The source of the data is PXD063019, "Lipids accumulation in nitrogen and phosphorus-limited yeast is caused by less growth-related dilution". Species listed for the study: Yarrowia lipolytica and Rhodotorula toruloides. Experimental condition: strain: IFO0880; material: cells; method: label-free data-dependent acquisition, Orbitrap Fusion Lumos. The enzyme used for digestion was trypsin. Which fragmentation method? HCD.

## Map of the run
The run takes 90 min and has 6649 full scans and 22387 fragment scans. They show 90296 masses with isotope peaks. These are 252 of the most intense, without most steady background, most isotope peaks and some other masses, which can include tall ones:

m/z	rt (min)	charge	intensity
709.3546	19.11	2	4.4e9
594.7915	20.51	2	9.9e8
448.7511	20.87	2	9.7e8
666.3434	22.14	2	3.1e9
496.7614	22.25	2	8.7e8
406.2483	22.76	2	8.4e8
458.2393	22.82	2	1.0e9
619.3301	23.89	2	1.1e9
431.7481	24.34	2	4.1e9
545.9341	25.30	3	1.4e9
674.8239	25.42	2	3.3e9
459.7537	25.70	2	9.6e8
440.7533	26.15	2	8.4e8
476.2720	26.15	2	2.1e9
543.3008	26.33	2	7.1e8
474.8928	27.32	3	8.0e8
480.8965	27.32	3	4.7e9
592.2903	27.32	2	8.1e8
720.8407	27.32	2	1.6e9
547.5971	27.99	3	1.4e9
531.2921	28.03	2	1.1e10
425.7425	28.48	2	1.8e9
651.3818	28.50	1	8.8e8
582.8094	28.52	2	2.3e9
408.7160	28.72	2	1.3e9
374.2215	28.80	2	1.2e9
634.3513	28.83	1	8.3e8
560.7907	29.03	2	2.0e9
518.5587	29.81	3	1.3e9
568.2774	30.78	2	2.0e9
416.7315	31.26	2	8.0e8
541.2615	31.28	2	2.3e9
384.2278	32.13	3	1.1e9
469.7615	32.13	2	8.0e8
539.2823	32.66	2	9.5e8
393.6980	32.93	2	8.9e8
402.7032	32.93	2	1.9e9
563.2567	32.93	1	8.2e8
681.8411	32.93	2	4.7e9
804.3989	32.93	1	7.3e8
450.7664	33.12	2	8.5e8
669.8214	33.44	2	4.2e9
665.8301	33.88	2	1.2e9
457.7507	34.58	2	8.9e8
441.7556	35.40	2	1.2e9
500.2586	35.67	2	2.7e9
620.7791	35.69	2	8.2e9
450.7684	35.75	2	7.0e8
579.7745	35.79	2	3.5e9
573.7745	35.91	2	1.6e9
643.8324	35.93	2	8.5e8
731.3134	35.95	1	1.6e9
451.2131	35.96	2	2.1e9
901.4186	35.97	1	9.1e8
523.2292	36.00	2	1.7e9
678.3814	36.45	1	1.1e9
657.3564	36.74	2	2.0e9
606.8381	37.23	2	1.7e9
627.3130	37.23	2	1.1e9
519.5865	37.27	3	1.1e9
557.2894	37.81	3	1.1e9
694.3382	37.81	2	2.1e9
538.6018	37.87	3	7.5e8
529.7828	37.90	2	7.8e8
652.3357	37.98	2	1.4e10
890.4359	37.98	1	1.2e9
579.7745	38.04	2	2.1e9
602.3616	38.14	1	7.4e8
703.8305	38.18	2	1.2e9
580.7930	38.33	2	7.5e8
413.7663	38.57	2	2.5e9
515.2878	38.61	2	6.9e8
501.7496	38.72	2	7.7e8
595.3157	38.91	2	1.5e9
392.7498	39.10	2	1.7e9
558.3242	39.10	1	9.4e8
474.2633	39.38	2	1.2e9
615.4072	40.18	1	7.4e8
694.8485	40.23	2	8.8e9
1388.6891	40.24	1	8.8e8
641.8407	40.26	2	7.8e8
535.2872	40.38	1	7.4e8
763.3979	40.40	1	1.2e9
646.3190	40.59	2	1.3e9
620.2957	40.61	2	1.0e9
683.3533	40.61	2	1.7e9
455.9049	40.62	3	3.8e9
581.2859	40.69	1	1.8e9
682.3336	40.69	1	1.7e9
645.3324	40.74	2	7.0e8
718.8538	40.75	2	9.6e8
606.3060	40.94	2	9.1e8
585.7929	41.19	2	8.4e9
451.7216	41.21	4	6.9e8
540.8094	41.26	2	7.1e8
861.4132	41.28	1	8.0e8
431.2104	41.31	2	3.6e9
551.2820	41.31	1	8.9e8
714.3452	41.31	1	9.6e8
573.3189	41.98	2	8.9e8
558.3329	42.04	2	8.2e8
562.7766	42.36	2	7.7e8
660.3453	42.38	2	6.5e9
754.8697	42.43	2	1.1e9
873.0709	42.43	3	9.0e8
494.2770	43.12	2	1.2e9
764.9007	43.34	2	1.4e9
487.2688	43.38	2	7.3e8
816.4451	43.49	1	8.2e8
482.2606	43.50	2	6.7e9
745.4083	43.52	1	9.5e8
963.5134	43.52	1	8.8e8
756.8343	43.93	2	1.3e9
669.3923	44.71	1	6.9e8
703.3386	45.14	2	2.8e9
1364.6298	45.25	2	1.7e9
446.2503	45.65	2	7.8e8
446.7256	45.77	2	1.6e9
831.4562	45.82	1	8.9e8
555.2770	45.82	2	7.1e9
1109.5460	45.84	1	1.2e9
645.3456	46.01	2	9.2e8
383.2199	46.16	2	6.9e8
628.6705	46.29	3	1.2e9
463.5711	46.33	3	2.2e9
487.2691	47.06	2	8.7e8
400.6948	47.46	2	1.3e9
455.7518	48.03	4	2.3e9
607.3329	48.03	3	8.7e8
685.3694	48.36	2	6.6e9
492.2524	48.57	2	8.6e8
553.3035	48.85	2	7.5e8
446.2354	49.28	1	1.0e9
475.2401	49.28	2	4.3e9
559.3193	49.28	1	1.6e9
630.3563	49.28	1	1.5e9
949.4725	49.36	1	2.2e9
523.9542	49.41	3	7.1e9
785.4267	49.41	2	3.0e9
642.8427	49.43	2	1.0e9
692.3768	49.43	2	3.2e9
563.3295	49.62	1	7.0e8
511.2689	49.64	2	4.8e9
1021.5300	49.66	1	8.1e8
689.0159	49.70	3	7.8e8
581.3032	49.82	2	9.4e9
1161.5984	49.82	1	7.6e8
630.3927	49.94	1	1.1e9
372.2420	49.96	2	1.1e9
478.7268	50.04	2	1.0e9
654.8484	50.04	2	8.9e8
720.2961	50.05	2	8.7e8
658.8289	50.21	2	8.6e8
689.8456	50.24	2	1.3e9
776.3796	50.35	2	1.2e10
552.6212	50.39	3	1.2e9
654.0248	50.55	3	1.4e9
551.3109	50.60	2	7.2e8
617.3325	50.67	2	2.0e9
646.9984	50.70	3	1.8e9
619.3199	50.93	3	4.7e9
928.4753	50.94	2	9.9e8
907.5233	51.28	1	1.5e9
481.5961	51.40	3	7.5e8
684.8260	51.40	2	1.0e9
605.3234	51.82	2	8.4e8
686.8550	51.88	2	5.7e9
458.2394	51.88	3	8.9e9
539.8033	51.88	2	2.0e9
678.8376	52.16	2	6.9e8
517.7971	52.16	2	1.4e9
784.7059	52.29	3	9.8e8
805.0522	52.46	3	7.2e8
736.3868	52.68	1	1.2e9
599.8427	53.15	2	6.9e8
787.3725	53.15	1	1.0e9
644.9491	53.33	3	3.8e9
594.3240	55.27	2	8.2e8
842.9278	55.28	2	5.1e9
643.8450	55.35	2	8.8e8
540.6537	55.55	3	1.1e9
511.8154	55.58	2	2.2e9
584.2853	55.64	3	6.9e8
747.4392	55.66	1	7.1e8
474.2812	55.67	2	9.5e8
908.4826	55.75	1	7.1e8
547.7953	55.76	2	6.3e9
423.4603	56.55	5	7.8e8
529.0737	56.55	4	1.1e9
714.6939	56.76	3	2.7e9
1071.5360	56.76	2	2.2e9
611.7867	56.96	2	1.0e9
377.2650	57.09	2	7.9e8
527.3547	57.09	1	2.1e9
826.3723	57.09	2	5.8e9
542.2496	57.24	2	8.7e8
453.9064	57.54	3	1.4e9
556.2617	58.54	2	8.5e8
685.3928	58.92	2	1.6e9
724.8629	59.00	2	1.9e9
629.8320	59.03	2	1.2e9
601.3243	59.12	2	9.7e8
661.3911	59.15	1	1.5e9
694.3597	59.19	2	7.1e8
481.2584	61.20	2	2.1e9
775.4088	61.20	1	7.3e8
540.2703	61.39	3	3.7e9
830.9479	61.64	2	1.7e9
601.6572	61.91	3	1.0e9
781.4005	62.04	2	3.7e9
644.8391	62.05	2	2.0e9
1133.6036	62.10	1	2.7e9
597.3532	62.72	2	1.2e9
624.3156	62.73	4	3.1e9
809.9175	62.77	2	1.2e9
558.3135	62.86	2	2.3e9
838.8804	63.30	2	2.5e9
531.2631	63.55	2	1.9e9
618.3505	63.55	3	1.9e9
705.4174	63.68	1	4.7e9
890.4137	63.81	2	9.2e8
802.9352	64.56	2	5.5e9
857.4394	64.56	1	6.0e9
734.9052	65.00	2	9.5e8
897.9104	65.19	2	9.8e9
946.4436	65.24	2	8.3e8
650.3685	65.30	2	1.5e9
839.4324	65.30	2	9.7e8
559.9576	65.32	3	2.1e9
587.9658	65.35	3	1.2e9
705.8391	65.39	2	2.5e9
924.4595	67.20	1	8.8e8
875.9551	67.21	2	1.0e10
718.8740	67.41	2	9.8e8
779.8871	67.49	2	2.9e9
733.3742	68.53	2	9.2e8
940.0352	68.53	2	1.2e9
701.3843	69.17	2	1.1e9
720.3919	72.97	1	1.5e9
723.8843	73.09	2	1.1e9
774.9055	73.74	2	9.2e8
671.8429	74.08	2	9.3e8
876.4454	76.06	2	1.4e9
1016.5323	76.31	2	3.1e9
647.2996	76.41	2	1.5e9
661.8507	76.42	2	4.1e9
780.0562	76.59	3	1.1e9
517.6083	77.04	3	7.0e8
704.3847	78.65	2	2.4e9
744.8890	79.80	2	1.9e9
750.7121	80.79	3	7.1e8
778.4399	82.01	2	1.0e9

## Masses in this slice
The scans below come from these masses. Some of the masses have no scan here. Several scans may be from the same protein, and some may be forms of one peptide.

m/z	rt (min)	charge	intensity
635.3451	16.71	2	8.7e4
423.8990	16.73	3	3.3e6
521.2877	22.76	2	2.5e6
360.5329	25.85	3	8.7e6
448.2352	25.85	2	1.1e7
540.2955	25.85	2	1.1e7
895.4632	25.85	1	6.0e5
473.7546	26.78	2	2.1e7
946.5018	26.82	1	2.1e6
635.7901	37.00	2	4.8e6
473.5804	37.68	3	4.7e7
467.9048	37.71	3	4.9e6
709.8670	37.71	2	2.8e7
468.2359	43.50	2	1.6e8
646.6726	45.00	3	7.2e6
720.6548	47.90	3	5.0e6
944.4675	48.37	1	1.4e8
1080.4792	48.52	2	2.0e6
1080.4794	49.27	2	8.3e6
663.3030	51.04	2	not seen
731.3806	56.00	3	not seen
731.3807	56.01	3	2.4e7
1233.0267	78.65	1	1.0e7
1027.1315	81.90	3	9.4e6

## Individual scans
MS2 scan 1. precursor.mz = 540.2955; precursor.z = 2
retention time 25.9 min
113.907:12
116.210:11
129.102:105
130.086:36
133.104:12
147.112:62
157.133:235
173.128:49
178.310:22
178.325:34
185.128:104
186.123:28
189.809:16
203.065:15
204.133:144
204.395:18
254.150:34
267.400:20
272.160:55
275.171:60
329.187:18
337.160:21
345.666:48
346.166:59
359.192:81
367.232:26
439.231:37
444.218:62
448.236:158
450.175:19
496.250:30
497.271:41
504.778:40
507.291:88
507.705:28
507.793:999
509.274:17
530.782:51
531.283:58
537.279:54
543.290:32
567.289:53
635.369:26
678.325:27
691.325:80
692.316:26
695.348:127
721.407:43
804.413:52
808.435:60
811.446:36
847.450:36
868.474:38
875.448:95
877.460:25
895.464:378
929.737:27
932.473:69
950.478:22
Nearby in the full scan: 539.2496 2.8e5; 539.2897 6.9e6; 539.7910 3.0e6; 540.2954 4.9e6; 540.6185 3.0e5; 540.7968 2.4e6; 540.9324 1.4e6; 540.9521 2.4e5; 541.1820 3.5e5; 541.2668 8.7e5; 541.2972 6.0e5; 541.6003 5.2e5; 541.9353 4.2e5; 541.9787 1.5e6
Peptide call: ALSIQAHPDK [99%]
Source protein: Mannose-6-phosphate isomerase (FGENESH: predicted gene_1.213, A0A0K3C6T1)
Peak annotations: 147.112 (y1), 359.192 (y3), 496.250 (y4), 567.289 (y5), 695.348 (y6), 808.435 (y7), 895.464 (y8), 448.236 (y8^2), 504.778 (y9^2), 185.128 (b2), 272.160 (b3), 721.407 (b7), 129.102 (y1-18), 130.086 (y1-17), 678.325 (y6-17), 877.460 (y8-18), 439.231 (y8-18^2), 254.150 (b3-18), 367.232 (b4-18), 157.133 (a2), 531.283 (precursor-18^2), 337.160 (int(QAH))

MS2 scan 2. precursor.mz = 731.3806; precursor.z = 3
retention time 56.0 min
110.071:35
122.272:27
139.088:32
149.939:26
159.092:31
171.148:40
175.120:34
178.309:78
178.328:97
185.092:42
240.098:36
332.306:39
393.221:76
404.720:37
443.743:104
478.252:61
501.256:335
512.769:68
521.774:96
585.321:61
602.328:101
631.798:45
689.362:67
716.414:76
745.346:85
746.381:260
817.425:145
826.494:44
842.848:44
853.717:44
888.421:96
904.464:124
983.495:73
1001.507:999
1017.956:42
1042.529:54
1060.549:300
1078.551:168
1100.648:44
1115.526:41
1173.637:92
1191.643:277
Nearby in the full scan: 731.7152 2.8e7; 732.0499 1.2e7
Peptide call: HPPALSISTSSLPSAGSGSPVSR [90%]
Source protein: Uncharacterized protein (AAT19DRAFT_15105, A0A2T0A694)
Peak annotations: 175.120 (y1), 602.328 (y6), 689.362 (y7), 746.381 (y8), 817.425 (y9), 904.464 (y10), 1001.507 (y11), 501.256 (y11^2), 716.414 (b7), 1078.551 (b11), 1191.643 (b12), 983.495 (y11-18), 585.321 (b6-18), 393.221 (b8-18^2), 443.743 (b9-18^2), 1060.549 (b11-18), 1173.637 (b12-18), 185.092 (int(PS)), 110.071 (H immonium)

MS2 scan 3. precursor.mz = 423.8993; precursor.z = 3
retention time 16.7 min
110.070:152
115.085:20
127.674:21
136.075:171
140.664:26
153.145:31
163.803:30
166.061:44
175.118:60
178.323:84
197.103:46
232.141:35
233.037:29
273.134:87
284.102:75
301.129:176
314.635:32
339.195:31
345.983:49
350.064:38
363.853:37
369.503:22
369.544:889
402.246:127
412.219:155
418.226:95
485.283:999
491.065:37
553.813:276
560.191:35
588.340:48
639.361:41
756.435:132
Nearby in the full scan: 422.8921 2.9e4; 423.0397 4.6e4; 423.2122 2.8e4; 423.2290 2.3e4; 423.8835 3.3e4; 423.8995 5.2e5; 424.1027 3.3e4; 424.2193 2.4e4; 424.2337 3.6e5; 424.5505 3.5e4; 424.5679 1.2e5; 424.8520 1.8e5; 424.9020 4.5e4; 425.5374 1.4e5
Peptide call: YHGRPASVAVGR [95%]
Source protein: F-box domain-containing protein (AAT19DRAFT_10444, A0A2S9ZYT3)
Peak annotations: 175.118 (y1), 232.141 (y2), 402.246 (y4), 588.340 (y6), 756.435 (y8), 485.283 (y10^2), 553.813 (y11^2), 369.544 (y11^3), 301.129 (b2), 273.134 (a2), 418.226 (precursor-17^3), 110.070 (H immonium), 136.075 (Y immonium)

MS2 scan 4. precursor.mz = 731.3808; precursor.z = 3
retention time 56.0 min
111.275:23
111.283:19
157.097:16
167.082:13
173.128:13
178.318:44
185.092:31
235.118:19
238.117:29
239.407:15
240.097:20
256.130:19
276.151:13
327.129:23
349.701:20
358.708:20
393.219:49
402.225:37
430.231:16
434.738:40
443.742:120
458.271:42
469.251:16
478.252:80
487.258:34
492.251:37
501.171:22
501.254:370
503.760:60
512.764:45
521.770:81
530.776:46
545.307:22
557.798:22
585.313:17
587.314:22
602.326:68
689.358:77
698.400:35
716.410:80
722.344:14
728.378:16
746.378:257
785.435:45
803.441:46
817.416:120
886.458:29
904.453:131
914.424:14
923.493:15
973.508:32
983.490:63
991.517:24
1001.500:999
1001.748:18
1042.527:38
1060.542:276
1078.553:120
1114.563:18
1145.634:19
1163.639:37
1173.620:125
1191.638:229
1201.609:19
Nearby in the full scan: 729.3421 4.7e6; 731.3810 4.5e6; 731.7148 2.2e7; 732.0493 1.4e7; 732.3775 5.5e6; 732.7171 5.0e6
Same precursor as scan 2 and at about the same time. Shared peaks include that scan's b12, y6, y7, y8, y9, y10, y11 and y11^2.
Peptide call: HPPALSISTSSLPSAGSGSPVSR [99%]
Source protein: Uncharacterized protein (AAT19DRAFT_15105, A0A2T0A694)
Peak annotations: 458.271 (y4), 545.307 (y5), 602.326 (y6), 689.358 (y7), 746.378 (y8), 817.416 (y9), 904.453 (y10), 1001.500 (y11), 501.254 (y11^2), 557.798 (y12^2), 1201.609 (y13), 235.118 (b2), 716.410 (b7), 358.708 (b7^2), 803.441 (b8), 402.225 (b8^2), 991.517 (b10), 1078.553 (b11), 1191.638 (b12), 983.490 (y11-18), 492.251 (y11-18^2), 886.458 (y19-18^2), 585.313 (b6-18), 698.400 (b7-18), 349.701 (b7-18^2), 785.435 (b8-18), 393.219 (b8-18^2), 443.742 (b9-18^2), 973.508 (b10-18), 487.258 (b10-18^2), 1060.542 (b11-18), 530.776 (b11-18^2), 1173.620 (b12-18), 587.314 (b12-18^2), 1163.639 (a12), 157.097 (int(PS-28)), 167.082 (int(PS-18)), 185.092 (int(PS)), 238.117 (int(PSA-18)), 256.130 (int(PSA))

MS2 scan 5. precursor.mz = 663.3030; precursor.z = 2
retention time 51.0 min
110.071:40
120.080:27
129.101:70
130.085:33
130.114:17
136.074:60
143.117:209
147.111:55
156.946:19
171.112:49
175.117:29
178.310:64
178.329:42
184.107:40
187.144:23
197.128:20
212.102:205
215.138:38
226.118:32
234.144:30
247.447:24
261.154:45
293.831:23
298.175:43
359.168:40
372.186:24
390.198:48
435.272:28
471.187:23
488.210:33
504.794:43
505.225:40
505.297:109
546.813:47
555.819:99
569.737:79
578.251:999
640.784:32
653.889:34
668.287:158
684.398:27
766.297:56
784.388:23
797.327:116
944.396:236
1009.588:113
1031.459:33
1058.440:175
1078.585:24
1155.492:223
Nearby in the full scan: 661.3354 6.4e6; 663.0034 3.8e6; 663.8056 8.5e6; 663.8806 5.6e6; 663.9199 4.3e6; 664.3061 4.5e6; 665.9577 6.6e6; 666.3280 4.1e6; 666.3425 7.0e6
Peptide call: GLPNFEYDENK [99%]
Source protein: Mannose-6-phosphate isomerase (FGENESH: predicted gene_1.213, A0A0K3C6T1)
Peak annotations: 147.111 (y1), 261.154 (y2), 390.198 (y3), 505.225 (y4), 668.287 (y5), 797.327 (y6), 944.396 (y7), 1058.440 (y8), 1155.492 (y9), 578.251 (y9^2), 171.112 (b2), 129.101 (y1-18), 130.085 (y1-17), 372.186 (y3-18), 569.737 (y9-17^2), 143.117 (a2), 184.107 (int(PN-28)), 212.102 (int(PN)), 359.168 (int(PNF)), 488.210 (int(PNFE)), 766.297 (int(PNFEYD)), 120.080 (F immonium), 136.074 (Y immonium)

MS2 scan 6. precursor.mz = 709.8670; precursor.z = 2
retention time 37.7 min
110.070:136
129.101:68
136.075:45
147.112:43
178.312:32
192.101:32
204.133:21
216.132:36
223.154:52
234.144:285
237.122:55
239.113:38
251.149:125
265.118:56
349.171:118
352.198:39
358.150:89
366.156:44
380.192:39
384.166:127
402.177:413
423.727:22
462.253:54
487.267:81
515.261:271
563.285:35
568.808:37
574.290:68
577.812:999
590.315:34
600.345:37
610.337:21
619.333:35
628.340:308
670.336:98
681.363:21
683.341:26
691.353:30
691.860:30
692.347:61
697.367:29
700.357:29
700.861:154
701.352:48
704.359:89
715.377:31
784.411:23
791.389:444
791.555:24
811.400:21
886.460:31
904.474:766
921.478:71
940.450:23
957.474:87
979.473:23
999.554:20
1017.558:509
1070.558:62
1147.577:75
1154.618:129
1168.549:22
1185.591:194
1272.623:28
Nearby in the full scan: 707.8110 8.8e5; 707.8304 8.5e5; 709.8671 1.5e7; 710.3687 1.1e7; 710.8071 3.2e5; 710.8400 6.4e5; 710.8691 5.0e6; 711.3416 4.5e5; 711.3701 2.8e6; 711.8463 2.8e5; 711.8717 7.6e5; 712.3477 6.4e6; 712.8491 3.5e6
Peptide call: YTHLLSNQLDSK [99%]
Source protein: 40S ribosomal protein s18 (FGENESH: predicted gene_2.380, A0A061AEQ7)
Peak annotations: 147.112 (y1), 234.144 (y2), 349.171 (y3), 462.253 (y4), 590.315 (y5), 704.359 (y6), 791.389 (y7), 904.474 (y8), 1017.558 (y9), 1154.618 (y10), 577.812 (y10^2), 265.118 (b2), 402.177 (b3), 515.261 (b4), 628.340 (b5), 715.377 (b6), 957.474 (b8), 1070.558 (b9), 1185.591 (b10), 1272.623 (b11), 129.101 (y1-18), 216.132 (y2-18), 886.460 (y8-18), 999.554 (y9-18), 568.808 (y10-18^2), 619.333 (y11-18^2), 384.166 (b3-18), 610.337 (b5-18), 697.367 (b6-18), 940.450 (b8-17), 237.122 (a2), 487.267 (a4), 700.861 (precursor-18^2), 701.352 (precursor-17^2), 223.154 (int(HL-28)), 239.113 (int(TH)), 251.149 (int(HL)), 352.198 (int(THL)), 110.070 (H immonium), 136.075 (Y immonium)

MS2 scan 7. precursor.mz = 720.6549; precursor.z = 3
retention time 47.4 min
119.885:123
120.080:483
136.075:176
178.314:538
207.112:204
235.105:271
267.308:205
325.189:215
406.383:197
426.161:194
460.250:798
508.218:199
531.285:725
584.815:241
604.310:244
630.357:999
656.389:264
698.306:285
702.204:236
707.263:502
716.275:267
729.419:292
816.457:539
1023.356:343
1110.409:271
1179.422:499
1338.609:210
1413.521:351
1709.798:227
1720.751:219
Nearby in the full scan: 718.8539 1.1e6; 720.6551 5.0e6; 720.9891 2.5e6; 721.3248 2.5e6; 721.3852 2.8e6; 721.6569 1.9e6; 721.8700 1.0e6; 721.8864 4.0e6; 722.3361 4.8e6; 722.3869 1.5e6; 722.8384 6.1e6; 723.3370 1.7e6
Peptide call: AYYHDEDESSFSVVAGGAAGK [90%]
Source protein: Eukaryotic translation initiation factor 3 subunit D (FGENESH: predicted gene_5.16, A0A0K3CDI2)
Peak annotations: 460.250 (y6), 531.285 (y7), 630.357 (y8), 729.419 (y9), 816.457 (y10), 235.105 (b2), 1023.356 (b8), 1110.409 (b9), 716.275 (b12^2), 1179.422 (b10-18), 1413.521 (b12-18), 707.263 (b12-18^2), 207.112 (a2), 120.080 (F immonium), 136.075 (Y immonium)

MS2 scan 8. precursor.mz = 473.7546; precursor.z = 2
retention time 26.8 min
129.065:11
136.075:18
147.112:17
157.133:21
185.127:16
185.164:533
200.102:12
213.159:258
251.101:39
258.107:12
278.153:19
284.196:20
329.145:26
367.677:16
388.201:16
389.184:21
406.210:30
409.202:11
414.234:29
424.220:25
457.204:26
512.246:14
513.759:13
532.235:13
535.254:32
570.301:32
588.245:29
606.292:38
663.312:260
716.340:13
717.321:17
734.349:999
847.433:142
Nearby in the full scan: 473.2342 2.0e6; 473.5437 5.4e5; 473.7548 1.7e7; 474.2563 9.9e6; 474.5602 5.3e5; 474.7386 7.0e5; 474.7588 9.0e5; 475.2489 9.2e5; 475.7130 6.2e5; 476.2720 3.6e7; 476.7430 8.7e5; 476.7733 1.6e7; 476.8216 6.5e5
Peptide call: VLAGAEQMK [99%]
Source protein: Eukaryotic translation initiation factor 3 subunit D (FGENESH: predicted gene_5.16, A0A0K3CDI2)
Peak annotations: 147.112 (y1), 278.153 (y2), 406.210 (y3), 535.254 (y4), 606.292 (y5), 663.312 (y6), 734.349 (y7), 367.677 (y7^2), 847.433 (y8), 424.220 (y8^2), 213.159 (b2), 284.196 (b3), 388.201 (y3-18), 389.184 (y3-17), 716.340 (y7-18), 717.321 (y7-17), 185.164 (a2), 129.065 (int(AG)), 157.133 (int(LA-28)), 185.127 (int(LA)), 200.102 (int(AGA)), 258.107 (int(EQ)), 329.145 (int(AEQ))

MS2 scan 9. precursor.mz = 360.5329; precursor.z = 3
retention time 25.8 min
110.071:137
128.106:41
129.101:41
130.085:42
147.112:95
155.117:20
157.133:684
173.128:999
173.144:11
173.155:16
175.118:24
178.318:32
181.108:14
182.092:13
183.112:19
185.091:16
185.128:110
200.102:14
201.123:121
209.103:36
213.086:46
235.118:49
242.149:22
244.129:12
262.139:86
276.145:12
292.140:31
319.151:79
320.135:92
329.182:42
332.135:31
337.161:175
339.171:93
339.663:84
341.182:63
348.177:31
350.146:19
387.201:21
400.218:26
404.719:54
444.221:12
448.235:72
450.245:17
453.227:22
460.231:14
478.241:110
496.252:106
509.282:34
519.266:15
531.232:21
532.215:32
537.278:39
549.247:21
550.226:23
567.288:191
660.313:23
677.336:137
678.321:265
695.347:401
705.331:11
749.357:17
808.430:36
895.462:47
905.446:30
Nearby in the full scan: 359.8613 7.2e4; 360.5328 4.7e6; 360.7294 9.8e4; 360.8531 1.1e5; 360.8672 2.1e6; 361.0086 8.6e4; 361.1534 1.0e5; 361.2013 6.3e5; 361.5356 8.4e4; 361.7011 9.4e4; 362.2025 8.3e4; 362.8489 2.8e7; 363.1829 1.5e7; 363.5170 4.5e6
The same neutral mass as scan 1, in a different charge state and at about the same time. Recurring here: scan 1's b2, y1, y4, y5, y6, y7, y8 and y8^2.
Peptide call: ALSIQAHPDK [99%]
Source protein: Mannose-6-phosphate isomerase (FGENESH: predicted gene_1.213, A0A0K3C6T1)
Peak annotations: 147.112 (y1), 262.139 (y2), 496.252 (y4), 567.288 (y5), 695.347 (y6), 348.177 (y6^2), 808.430 (y7), 404.719 (y7^2), 895.462 (y8), 448.235 (y8^2), 185.128 (b2), 129.101 (y1-18), 130.085 (y1-17), 244.129 (y2-18), 341.182 (y3-18), 478.241 (y4-18), 677.336 (y6-18), 678.321 (y6-17), 339.171 (y6-18^2), 339.663 (y6-17^2), 157.133 (a2), 173.128 (int(LS-28)), 181.108 (int(AH-28)), 183.112 (int(LS-18)), 185.091 (int(PD-28)), 200.102 (int(QA)), 201.123 (int(LS)), 209.103 (int(AH)), 213.086 (int(PD)), 235.118 (int(HP)), 242.149 (int(IQ)), 329.182 (int(SIQ)), 337.161 (int(QAH)), 350.146 (int(HPD)), 400.218 (int(SIQA)), 450.245 (int(IQAH)), 110.071 (H immonium)

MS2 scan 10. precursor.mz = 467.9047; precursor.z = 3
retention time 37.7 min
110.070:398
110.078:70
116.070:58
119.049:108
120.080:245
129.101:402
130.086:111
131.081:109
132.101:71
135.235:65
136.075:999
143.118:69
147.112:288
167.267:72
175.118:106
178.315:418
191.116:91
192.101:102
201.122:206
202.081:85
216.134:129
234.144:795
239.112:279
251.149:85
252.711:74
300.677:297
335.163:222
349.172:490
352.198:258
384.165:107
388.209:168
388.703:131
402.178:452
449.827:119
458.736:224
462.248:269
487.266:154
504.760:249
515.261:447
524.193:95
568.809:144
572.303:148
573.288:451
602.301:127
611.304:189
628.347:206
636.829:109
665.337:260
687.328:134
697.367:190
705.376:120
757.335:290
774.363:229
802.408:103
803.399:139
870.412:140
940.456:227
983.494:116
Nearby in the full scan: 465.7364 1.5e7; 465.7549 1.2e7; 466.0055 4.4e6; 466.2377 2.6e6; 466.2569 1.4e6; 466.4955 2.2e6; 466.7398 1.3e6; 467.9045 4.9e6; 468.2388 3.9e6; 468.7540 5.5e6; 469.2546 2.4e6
Compared with scan 6, this peptide measures about 17.03 Da lighter. Shared peaks include that scan's b3, b4, b5, y1, y2, y3 and y4. Shifted by that mass: scan 6's b8 to 940.456, y6 to 687.328, y7 to 774.363.
Peptide call: YTHLLSN(-nh3)QLDSK [70%] or YTHLLSNQ(-nh3)LDSK [5%] or another sequence or form [25%]
The fragments leave the site open.
Source protein: 40S ribosomal protein s18 (FGENESH: predicted gene_2.380, A0A061AEQ7), if the peptide is right
Peak annotations for the leading candidate: 147.112 (y1), 234.144 (y2), 349.172 (y3), 462.248 (y4), 687.328 (y6), 774.363 (y7), 402.178 (b3), 515.261 (b4), 628.347 (b5), 940.456 (b8), 129.101 (y1-18), 130.086 (y1-17), 216.134 (y2-18), 572.303 (y5-18), 573.288 (y5-17), 335.163 (y6-18^2), 757.335 (y7-17), 870.412 (y8-17), 983.494 (y9-17), 611.304 (y11-17^2), 384.165 (b3-18), 697.367 (b6-18), 487.266 (a4), 201.122 (int(LS)), 239.112 (int(TH)), 251.149 (int(HL)), 352.198 (int(THL)), 110.070 (H immonium), 136.075 (Y immonium)

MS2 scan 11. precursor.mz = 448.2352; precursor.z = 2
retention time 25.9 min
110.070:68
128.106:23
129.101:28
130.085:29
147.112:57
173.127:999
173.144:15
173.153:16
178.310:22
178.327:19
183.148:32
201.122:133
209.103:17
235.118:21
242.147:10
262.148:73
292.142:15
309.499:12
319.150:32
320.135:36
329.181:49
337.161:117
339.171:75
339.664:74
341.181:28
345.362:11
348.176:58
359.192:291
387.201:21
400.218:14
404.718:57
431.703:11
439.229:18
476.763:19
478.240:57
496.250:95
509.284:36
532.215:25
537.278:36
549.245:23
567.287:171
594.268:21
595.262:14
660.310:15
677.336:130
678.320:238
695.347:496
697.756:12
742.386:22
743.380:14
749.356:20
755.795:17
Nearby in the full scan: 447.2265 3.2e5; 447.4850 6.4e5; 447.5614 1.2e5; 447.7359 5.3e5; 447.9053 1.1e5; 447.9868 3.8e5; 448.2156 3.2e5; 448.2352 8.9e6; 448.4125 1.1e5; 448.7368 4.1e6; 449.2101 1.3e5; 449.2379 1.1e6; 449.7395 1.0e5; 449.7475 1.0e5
Compared with scan 1, this peptide measures about 184.12 Da lighter. Shared peaks include scan 1's y1, y3, y4, y5 and y6. Moved by the same mass: scan 1's b7 to 537.278 (b5 here).
Peptide call: SIQAHPDK [99%]
Source protein: Mannose-6-phosphate isomerase (FGENESH: predicted gene_1.213, A0A0K3C6T1)
Peak annotations: 147.112 (y1), 359.192 (y3), 496.250 (y4), 567.287 (y5), 695.347 (y6), 348.176 (y6^2), 404.718 (y7^2), 201.122 (b2), 329.181 (b3), 400.218 (b4), 537.278 (b5), 749.356 (b7), 129.101 (y1-18), 130.085 (y1-17), 341.181 (y3-18), 478.240 (y4-18), 677.336 (y6-18), 678.320 (y6-17), 339.171 (y6-18^2), 339.664 (y6-17^2), 173.127 (a2), 509.284 (a5), 439.229 (precursor-18^2), 209.103 (int(AH)), 235.118 (int(HP)), 242.147 (int(IQ)), 337.161 (int(QAH)), 110.070 (H immonium)

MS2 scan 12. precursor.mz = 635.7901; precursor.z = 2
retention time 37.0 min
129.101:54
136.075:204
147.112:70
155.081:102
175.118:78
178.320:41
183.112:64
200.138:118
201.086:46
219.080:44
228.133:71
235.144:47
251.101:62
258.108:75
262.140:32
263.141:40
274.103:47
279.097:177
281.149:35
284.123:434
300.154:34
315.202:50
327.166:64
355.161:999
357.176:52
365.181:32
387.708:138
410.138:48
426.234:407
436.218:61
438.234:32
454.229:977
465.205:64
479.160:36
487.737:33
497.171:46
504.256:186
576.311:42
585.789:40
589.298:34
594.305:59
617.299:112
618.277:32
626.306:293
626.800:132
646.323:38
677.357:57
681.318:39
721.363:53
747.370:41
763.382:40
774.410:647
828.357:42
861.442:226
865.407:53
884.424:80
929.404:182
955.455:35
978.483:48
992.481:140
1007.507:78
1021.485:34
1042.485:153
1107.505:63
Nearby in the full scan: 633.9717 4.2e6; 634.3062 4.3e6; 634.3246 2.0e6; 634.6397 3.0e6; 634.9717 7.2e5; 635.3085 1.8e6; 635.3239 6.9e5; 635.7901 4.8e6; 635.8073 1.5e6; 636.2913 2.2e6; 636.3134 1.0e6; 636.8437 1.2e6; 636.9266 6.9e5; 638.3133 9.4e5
Peptide call: YDMSPTSSINR [99%]
Source protein: BY PROTMAP: gi|472587466|gb|EMS24962.1| C6 transcription factor [Rhodosporidium toruloides NP11] gi|647398515|emb|CDR42531.1| RHTO0S07e00562g1_1 [Rhodosporidium toruloides] (FGENESH: predicted gene_12.21, A0A0K3CNF7)
Peak annotations: 175.118 (y1), 576.311 (y5), 677.357 (y6), 774.410 (y7), 387.708 (y7^2), 861.442 (y8), 992.481 (y9), 1107.505 (y10), 279.097 (b2), 410.138 (b3), 497.171 (b4), 487.737 (y9-18^2), 479.160 (b4-18), 251.101 (a2), 136.075 (Y immonium)

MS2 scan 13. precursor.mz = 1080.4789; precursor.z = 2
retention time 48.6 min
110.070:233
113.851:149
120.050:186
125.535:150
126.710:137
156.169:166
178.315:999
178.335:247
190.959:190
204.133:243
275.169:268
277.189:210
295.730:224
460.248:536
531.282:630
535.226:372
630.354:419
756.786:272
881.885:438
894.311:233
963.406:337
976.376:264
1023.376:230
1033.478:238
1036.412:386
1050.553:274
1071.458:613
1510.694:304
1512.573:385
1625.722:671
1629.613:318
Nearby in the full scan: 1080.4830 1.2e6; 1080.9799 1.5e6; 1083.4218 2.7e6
Same neutral mass as scan 7, in a different charge state. Recurring here: scan 7's b8, y6, y7 and y8.
Peptide call: AYYHDEDESSFSVVAGGAAGK [99%]
Source protein: Eukaryotic translation initiation factor 3 subunit D (FGENESH: predicted gene_5.16, A0A0K3CDI2)
Peak annotations: 204.133 (y2), 275.169 (y3), 460.248 (y6), 531.282 (y7), 630.354 (y8), 1050.553 (y12), 1510.694 (y16), 1625.722 (y17), 881.885 (y18^2), 535.226 (b4), 894.311 (b7), 1023.376 (b8), 1512.573 (b13-18), 756.786 (b13-18^2), 1071.458 (precursor-18^2), 110.070 (H immonium)

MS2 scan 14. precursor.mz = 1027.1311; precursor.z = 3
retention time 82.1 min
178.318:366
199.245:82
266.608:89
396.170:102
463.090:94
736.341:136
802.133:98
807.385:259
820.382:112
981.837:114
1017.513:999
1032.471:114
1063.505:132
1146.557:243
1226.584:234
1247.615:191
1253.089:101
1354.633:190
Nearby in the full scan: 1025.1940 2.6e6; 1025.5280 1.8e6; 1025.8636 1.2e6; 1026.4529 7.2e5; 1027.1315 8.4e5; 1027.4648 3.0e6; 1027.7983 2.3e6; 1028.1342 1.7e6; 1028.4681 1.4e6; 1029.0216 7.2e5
Peptide call: LEVEHPNPFYQSDM(ox)ETEPLASC(nem)VFR [90%]
Source protein: Eukaryotic translation initiation factor 3 subunit D (FGENESH: predicted gene_5.16, A0A0K3CDI2)
Peak annotations: 736.341 (y5), 807.385 (y6), 1017.513 (y8), 1146.557 (y9), 1247.615 (y10), 1063.505 (b9), 1226.584 (b10), 1354.633 (b11)

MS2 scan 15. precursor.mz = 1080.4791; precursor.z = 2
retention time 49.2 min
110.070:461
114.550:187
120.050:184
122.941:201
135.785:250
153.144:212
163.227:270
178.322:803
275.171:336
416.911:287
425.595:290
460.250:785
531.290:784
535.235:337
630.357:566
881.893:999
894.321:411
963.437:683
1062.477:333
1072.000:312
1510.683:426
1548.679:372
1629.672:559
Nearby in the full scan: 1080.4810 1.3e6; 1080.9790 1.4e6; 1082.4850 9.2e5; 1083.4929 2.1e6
Same precursor as scan 13. The peaks in common include that scan's b4, b7, y3, y6, y7, y8, y16 and y18^2.
Peptide call: AYYHDEDESSFSVVAGGAAGK [90%]
Source protein: Eukaryotic translation initiation factor 3 subunit D (FGENESH: predicted gene_5.16, A0A0K3CDI2)
Peak annotations: 275.171 (y3), 460.250 (y6), 531.290 (y7), 630.357 (y8), 1510.683 (y16), 881.893 (y18^2), 963.437 (y19^2), 535.235 (b4), 894.321 (b7), 1629.672 (b14), 110.070 (H immonium)

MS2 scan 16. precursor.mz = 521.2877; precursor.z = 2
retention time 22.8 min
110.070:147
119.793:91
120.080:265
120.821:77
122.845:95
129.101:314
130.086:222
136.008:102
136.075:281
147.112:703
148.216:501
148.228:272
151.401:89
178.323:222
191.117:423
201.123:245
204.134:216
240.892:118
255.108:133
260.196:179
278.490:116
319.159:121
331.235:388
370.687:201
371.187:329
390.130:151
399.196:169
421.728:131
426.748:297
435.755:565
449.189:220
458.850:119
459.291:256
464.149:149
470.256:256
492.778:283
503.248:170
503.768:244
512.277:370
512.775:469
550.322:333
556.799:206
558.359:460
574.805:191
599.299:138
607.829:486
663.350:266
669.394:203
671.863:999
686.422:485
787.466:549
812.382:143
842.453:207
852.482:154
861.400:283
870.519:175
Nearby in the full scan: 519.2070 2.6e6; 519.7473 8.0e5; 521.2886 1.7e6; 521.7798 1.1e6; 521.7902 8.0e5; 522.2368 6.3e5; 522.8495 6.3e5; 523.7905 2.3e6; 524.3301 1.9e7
Peptide call: unassigned

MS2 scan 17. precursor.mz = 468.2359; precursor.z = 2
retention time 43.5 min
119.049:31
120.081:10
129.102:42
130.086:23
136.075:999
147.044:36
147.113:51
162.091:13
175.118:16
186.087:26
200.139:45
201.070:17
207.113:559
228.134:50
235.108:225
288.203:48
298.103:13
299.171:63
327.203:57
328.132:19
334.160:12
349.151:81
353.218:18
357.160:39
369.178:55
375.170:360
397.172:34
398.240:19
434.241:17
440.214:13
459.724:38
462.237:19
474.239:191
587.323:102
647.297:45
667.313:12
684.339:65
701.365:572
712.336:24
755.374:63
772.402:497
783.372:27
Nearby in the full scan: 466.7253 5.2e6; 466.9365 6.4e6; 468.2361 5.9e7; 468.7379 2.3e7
Peptide call: YANLVC(nem)K [99%]
Source protein: 40S ribosomal protein s18 (FGENESH: predicted gene_2.380, A0A061AEQ7)
Peak annotations: 147.113 (y1), 375.170 (y2), 474.239 (y3), 587.323 (y4), 701.365 (y5), 772.402 (y6), 235.108 (b2), 349.151 (b3), 462.237 (b4), 129.102 (y1-18), 130.086 (y1-17), 357.160 (y2-18), 684.339 (y5-17), 755.374 (y6-17), 207.113 (a2), 434.241 (a4), 459.724 (precursor-17^2), 186.087 (int(AN)), 200.139 (int(NL-28)), 228.134 (int(NL)), 299.171 (int(ANL)), 327.203 (int(NLV)), 328.132 (int(VC(nem))), 398.240 (int(ANLV)), 136.075 (Y immonium)

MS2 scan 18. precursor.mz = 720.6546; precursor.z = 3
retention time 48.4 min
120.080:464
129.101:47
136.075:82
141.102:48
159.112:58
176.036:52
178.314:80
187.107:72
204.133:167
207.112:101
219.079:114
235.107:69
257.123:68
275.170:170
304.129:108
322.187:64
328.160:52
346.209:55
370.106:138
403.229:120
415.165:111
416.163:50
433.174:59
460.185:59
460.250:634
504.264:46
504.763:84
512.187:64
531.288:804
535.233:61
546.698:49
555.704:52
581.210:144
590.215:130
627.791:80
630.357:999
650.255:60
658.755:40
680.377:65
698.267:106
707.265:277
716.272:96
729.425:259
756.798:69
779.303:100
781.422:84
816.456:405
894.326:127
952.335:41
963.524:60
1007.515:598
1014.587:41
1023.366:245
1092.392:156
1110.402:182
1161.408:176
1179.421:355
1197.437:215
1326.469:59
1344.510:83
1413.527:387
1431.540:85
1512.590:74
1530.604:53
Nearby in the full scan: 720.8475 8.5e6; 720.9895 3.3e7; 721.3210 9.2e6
Same precursor as scan 7. Recurring here: scan 7's b8, b9, b12^2, y6, y7, y8, y9 and y10.
Peptide call: AYYHDEDESSFSVVAGGAAGK [99%]
Source protein: Eukaryotic translation initiation factor 3 subunit D (FGENESH: predicted gene_5.16, A0A0K3CDI2)
Peak annotations: 204.133 (y2), 275.170 (y3), 346.209 (y4), 403.229 (y5), 460.250 (y6), 531.288 (y7), 630.357 (y8), 729.425 (y9), 816.456 (y10), 963.524 (y11), 235.107 (b2), 535.233 (b4), 650.255 (b5), 779.303 (b6), 894.326 (b7), 1023.366 (b8), 512.187 (b8^2), 1110.402 (b9), 555.704 (b9^2), 1197.437 (b10), 1344.510 (b11), 1431.540 (b12), 716.272 (b12^2), 1530.604 (b13), 129.101 (y1-18), 187.107 (y2-17), 1092.392 (b9-18), 546.698 (b9-18^2), 1179.421 (b10-18), 590.215 (b10-18^2), 1413.527 (b12-18), 707.265 (b12-18^2), 1512.590 (b13-18), 756.798 (b13-18^2), 207.112 (a2), 257.123 (int(AGGA)), 120.080 (F immonium), 136.075 (Y immonium)

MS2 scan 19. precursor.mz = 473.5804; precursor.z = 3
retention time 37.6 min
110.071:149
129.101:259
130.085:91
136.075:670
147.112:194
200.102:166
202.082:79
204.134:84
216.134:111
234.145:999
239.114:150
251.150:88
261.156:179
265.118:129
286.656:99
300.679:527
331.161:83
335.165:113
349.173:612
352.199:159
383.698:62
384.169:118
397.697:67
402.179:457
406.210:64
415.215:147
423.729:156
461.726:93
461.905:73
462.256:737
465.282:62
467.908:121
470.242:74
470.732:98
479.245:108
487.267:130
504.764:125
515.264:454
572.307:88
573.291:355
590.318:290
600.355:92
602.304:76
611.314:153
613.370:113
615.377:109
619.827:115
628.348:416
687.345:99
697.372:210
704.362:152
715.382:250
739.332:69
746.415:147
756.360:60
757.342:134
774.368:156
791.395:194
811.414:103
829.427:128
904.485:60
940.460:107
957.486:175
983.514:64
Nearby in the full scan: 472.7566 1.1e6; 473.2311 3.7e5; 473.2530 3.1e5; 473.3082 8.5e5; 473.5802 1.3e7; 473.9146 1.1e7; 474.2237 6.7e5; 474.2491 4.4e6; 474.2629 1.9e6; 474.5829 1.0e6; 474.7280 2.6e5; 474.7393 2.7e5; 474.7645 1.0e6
The same neutral mass as scan 6, at another charge and at about the same time. Recurring here: scan 6's y1, y2, y3, y4, y5, y6, y7 and y8.
Peptide call: YTHLLSNQLDSK [99%]
Source protein: 40S ribosomal protein s18 (FGENESH: predicted gene_2.380, A0A061AEQ7)
Peak annotations: 147.112 (y1), 234.145 (y2), 349.173 (y3), 462.256 (y4), 590.318 (y5), 704.362 (y6), 791.395 (y7), 904.485 (y8), 265.118 (b2), 402.179 (b3), 515.264 (b4), 628.348 (b5), 715.382 (b6), 829.427 (b7), 415.215 (b7^2), 957.486 (b8), 479.245 (b8^2), 129.101 (y1-18), 130.085 (y1-17), 216.134 (y2-18), 331.161 (y3-18), 572.307 (y5-18), 573.291 (y5-17), 286.656 (y5-18^2), 774.368 (y7-17), 619.827 (y11-17^2), 384.169 (b3-18), 697.372 (b6-18), 811.414 (b7-18), 406.210 (b7-18^2), 940.460 (b8-17), 470.242 (b8-18^2), 470.732 (b8-17^2), 487.267 (a4), 600.355 (a5), 467.908 (precursor-17^3), 202.082 (int(SN)), 239.114 (int(TH)), 251.150 (int(HL)), 352.199 (int(THL)), 465.282 (int(THLL)), 110.071 (H immonium), 136.075 (Y immonium)

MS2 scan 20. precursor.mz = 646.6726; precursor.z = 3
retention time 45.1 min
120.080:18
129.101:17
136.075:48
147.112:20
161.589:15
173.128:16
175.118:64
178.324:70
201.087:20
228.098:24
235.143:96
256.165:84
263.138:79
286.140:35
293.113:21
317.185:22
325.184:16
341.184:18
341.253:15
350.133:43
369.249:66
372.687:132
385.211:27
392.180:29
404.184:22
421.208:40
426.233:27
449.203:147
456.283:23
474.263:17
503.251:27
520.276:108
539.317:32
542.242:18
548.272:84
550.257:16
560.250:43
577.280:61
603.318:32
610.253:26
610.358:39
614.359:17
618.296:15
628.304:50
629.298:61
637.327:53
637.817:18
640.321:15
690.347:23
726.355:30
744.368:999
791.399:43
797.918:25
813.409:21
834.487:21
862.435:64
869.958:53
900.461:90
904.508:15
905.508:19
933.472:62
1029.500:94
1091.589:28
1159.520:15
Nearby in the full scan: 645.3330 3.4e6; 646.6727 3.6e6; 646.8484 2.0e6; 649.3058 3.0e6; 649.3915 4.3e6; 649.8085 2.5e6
Peptide call: unassigned

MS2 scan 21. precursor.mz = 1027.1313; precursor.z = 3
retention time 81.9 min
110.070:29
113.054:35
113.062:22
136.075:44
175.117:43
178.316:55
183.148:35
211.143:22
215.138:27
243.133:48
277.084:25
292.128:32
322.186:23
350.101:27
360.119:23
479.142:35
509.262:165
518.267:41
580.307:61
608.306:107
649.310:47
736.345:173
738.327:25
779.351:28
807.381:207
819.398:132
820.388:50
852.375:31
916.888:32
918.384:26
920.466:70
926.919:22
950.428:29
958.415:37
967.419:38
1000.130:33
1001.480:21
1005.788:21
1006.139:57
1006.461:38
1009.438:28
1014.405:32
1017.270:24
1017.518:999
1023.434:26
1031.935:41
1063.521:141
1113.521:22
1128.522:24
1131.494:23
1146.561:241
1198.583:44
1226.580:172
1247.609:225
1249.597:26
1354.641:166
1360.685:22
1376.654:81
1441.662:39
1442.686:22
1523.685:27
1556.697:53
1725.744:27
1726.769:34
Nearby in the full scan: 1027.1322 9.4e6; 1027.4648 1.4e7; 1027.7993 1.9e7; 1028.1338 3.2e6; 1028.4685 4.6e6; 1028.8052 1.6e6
Same precursor as scan 14 and at about the same time. Recurring here: that scan's b9, b10, b11, y5, y6, y8, y9 and y10.
Peptide call: LEVEHPNPFYQSDM(ox)ETEPLASC(nem)VFR [99%]
Source protein: Eukaryotic translation initiation factor 3 subunit D (FGENESH: predicted gene_5.16, A0A0K3CDI2)
Peak annotations: 175.117 (y1), 322.186 (y2), 649.310 (y4), 736.345 (y5), 807.381 (y6), 920.466 (y7), 1017.518 (y8), 509.262 (y8^2), 1146.561 (y9), 1247.609 (y10), 1376.654 (y11), 1523.685 (y12), 1725.744 (y14), 243.133 (b2), 608.306 (b5), 819.398 (b7), 1063.521 (b9), 1226.580 (b10), 1354.641 (b11), 1441.662 (b12), 1556.697 (b13), 852.375 (b14^2), 916.888 (b15^2), 967.419 (b16^2), 1031.935 (b17^2), 958.415 (b16-18^2), 1023.434 (b17-17^2), 215.138 (a2), 580.307 (a5), 1198.583 (a10), 183.148 (int(PL-28)), 211.143 (int(PL)), 277.084 (int(M(ox)E)), 292.128 (int(YQ)), 350.101 (int(SDM(ox))), 479.142 (int(SDM(ox)E)), 110.070 (H immonium), 136.075 (Y immonium)

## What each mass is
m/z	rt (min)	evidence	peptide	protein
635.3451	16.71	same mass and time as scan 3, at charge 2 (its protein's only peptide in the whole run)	YHGRPASVAVGR	F-box domain-containing protein (A0A2S9ZYT3) (rests on one peptide)
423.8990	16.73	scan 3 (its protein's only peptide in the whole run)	YHGRPASVAVGR	F-box domain-containing protein (A0A2S9ZYT3) (rests on one peptide)
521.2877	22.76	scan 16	unlabelled	-
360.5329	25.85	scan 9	ALSIQAHPDK	Mannose-6-phosphate isomerase (A0A0K3C6T1)
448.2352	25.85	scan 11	SIQAHPDK	Mannose-6-phosphate isomerase (A0A0K3C6T1)
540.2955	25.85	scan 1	ALSIQAHPDK	Mannose-6-phosphate isomerase (A0A0K3C6T1)
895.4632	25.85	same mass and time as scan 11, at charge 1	SIQAHPDK	Mannose-6-phosphate isomerase (A0A0K3C6T1)
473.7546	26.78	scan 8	VLAGAEQMK	Eukaryotic translation initiation factor 3 subunit D (A0A0K3CDI2)
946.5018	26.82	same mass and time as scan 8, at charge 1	VLAGAEQMK	Eukaryotic translation initiation factor 3 subunit D (A0A0K3CDI2)
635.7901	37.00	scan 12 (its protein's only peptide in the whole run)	YDMSPTSSINR	BY PROTMAP: gi|472587466|gb|EMS24962.1| C6 transcription factor [Rhodosporidium toruloides NP11] gi|647398515|emb|CDR42531.1| RHTO0S07e00562g1_1 [Rhodosporidium toruloides] (A0A0K3CNF7) (rests on one peptide)
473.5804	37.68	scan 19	YTHLLSNQLDSK	40S ribosomal protein s18 (A0A061AEQ7)
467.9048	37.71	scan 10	YTHLLSN(-nh3)QLDSK (uncertain)	40S ribosomal protein s18 (A0A061AEQ7), if the peptide is right
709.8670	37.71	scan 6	YTHLLSNQLDSK	40S ribosomal protein s18 (A0A061AEQ7)
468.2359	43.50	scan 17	YANLVC(nem)K	40S ribosomal protein s18 (A0A061AEQ7)
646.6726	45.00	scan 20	unlabelled	-
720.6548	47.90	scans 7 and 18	AYYHDEDESSFSVVAGGAAGK	Eukaryotic translation initiation factor 3 subunit D (A0A0K3CDI2)
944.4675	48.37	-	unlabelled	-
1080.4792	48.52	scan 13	AYYHDEDESSFSVVAGGAAGK	Eukaryotic translation initiation factor 3 subunit D (A0A0K3CDI2)
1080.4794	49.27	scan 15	AYYHDEDESSFSVVAGGAAGK	Eukaryotic translation initiation factor 3 subunit D (A0A0K3CDI2)
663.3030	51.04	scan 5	GLPNFEYDENK	Mannose-6-phosphate isomerase (A0A0K3C6T1)
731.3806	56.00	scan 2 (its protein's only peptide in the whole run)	HPPALSISTSSLPSAGSGSPVSR	Uncharacterized protein (A0A2T0A694) (rests on one peptide)
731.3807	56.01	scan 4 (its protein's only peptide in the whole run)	HPPALSISTSSLPSAGSGSPVSR	Uncharacterized protein (A0A2T0A694) (rests on one peptide)
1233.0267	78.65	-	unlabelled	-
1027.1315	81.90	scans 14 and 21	LEVEHPNPFYQSDM(ox)ETEPLASC(nem)VFR	Eukaryotic translation initiation factor 3 subunit D (A0A0K3CDI2)

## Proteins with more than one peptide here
- Scans 1, 5, 9 and 11: 3 peptides of Mannose-6-phosphate isomerase (FGENESH: predicted gene_1.213, A0A0K3C6T1). These scans cover residues 34-44 and 103-112 of its 425 residues.
- Scans 6, 17 and 19: 2 peptides of 40S ribosomal protein s18 (FGENESH: predicted gene_2.380, A0A061AEQ7). These scans cover residues 43-49 and 98-109 of its 155 residues. Scan 10 may belong here too.
- Scans 7, 8, 13, 14, 15, 18 and 21: 3 peptides of Eukaryotic translation initiation factor 3 subunit D (FGENESH: predicted gene_5.16, A0A0K3CDI2). These scans cover residues 95-115, 382-406 and 495-503 of its 605 residues.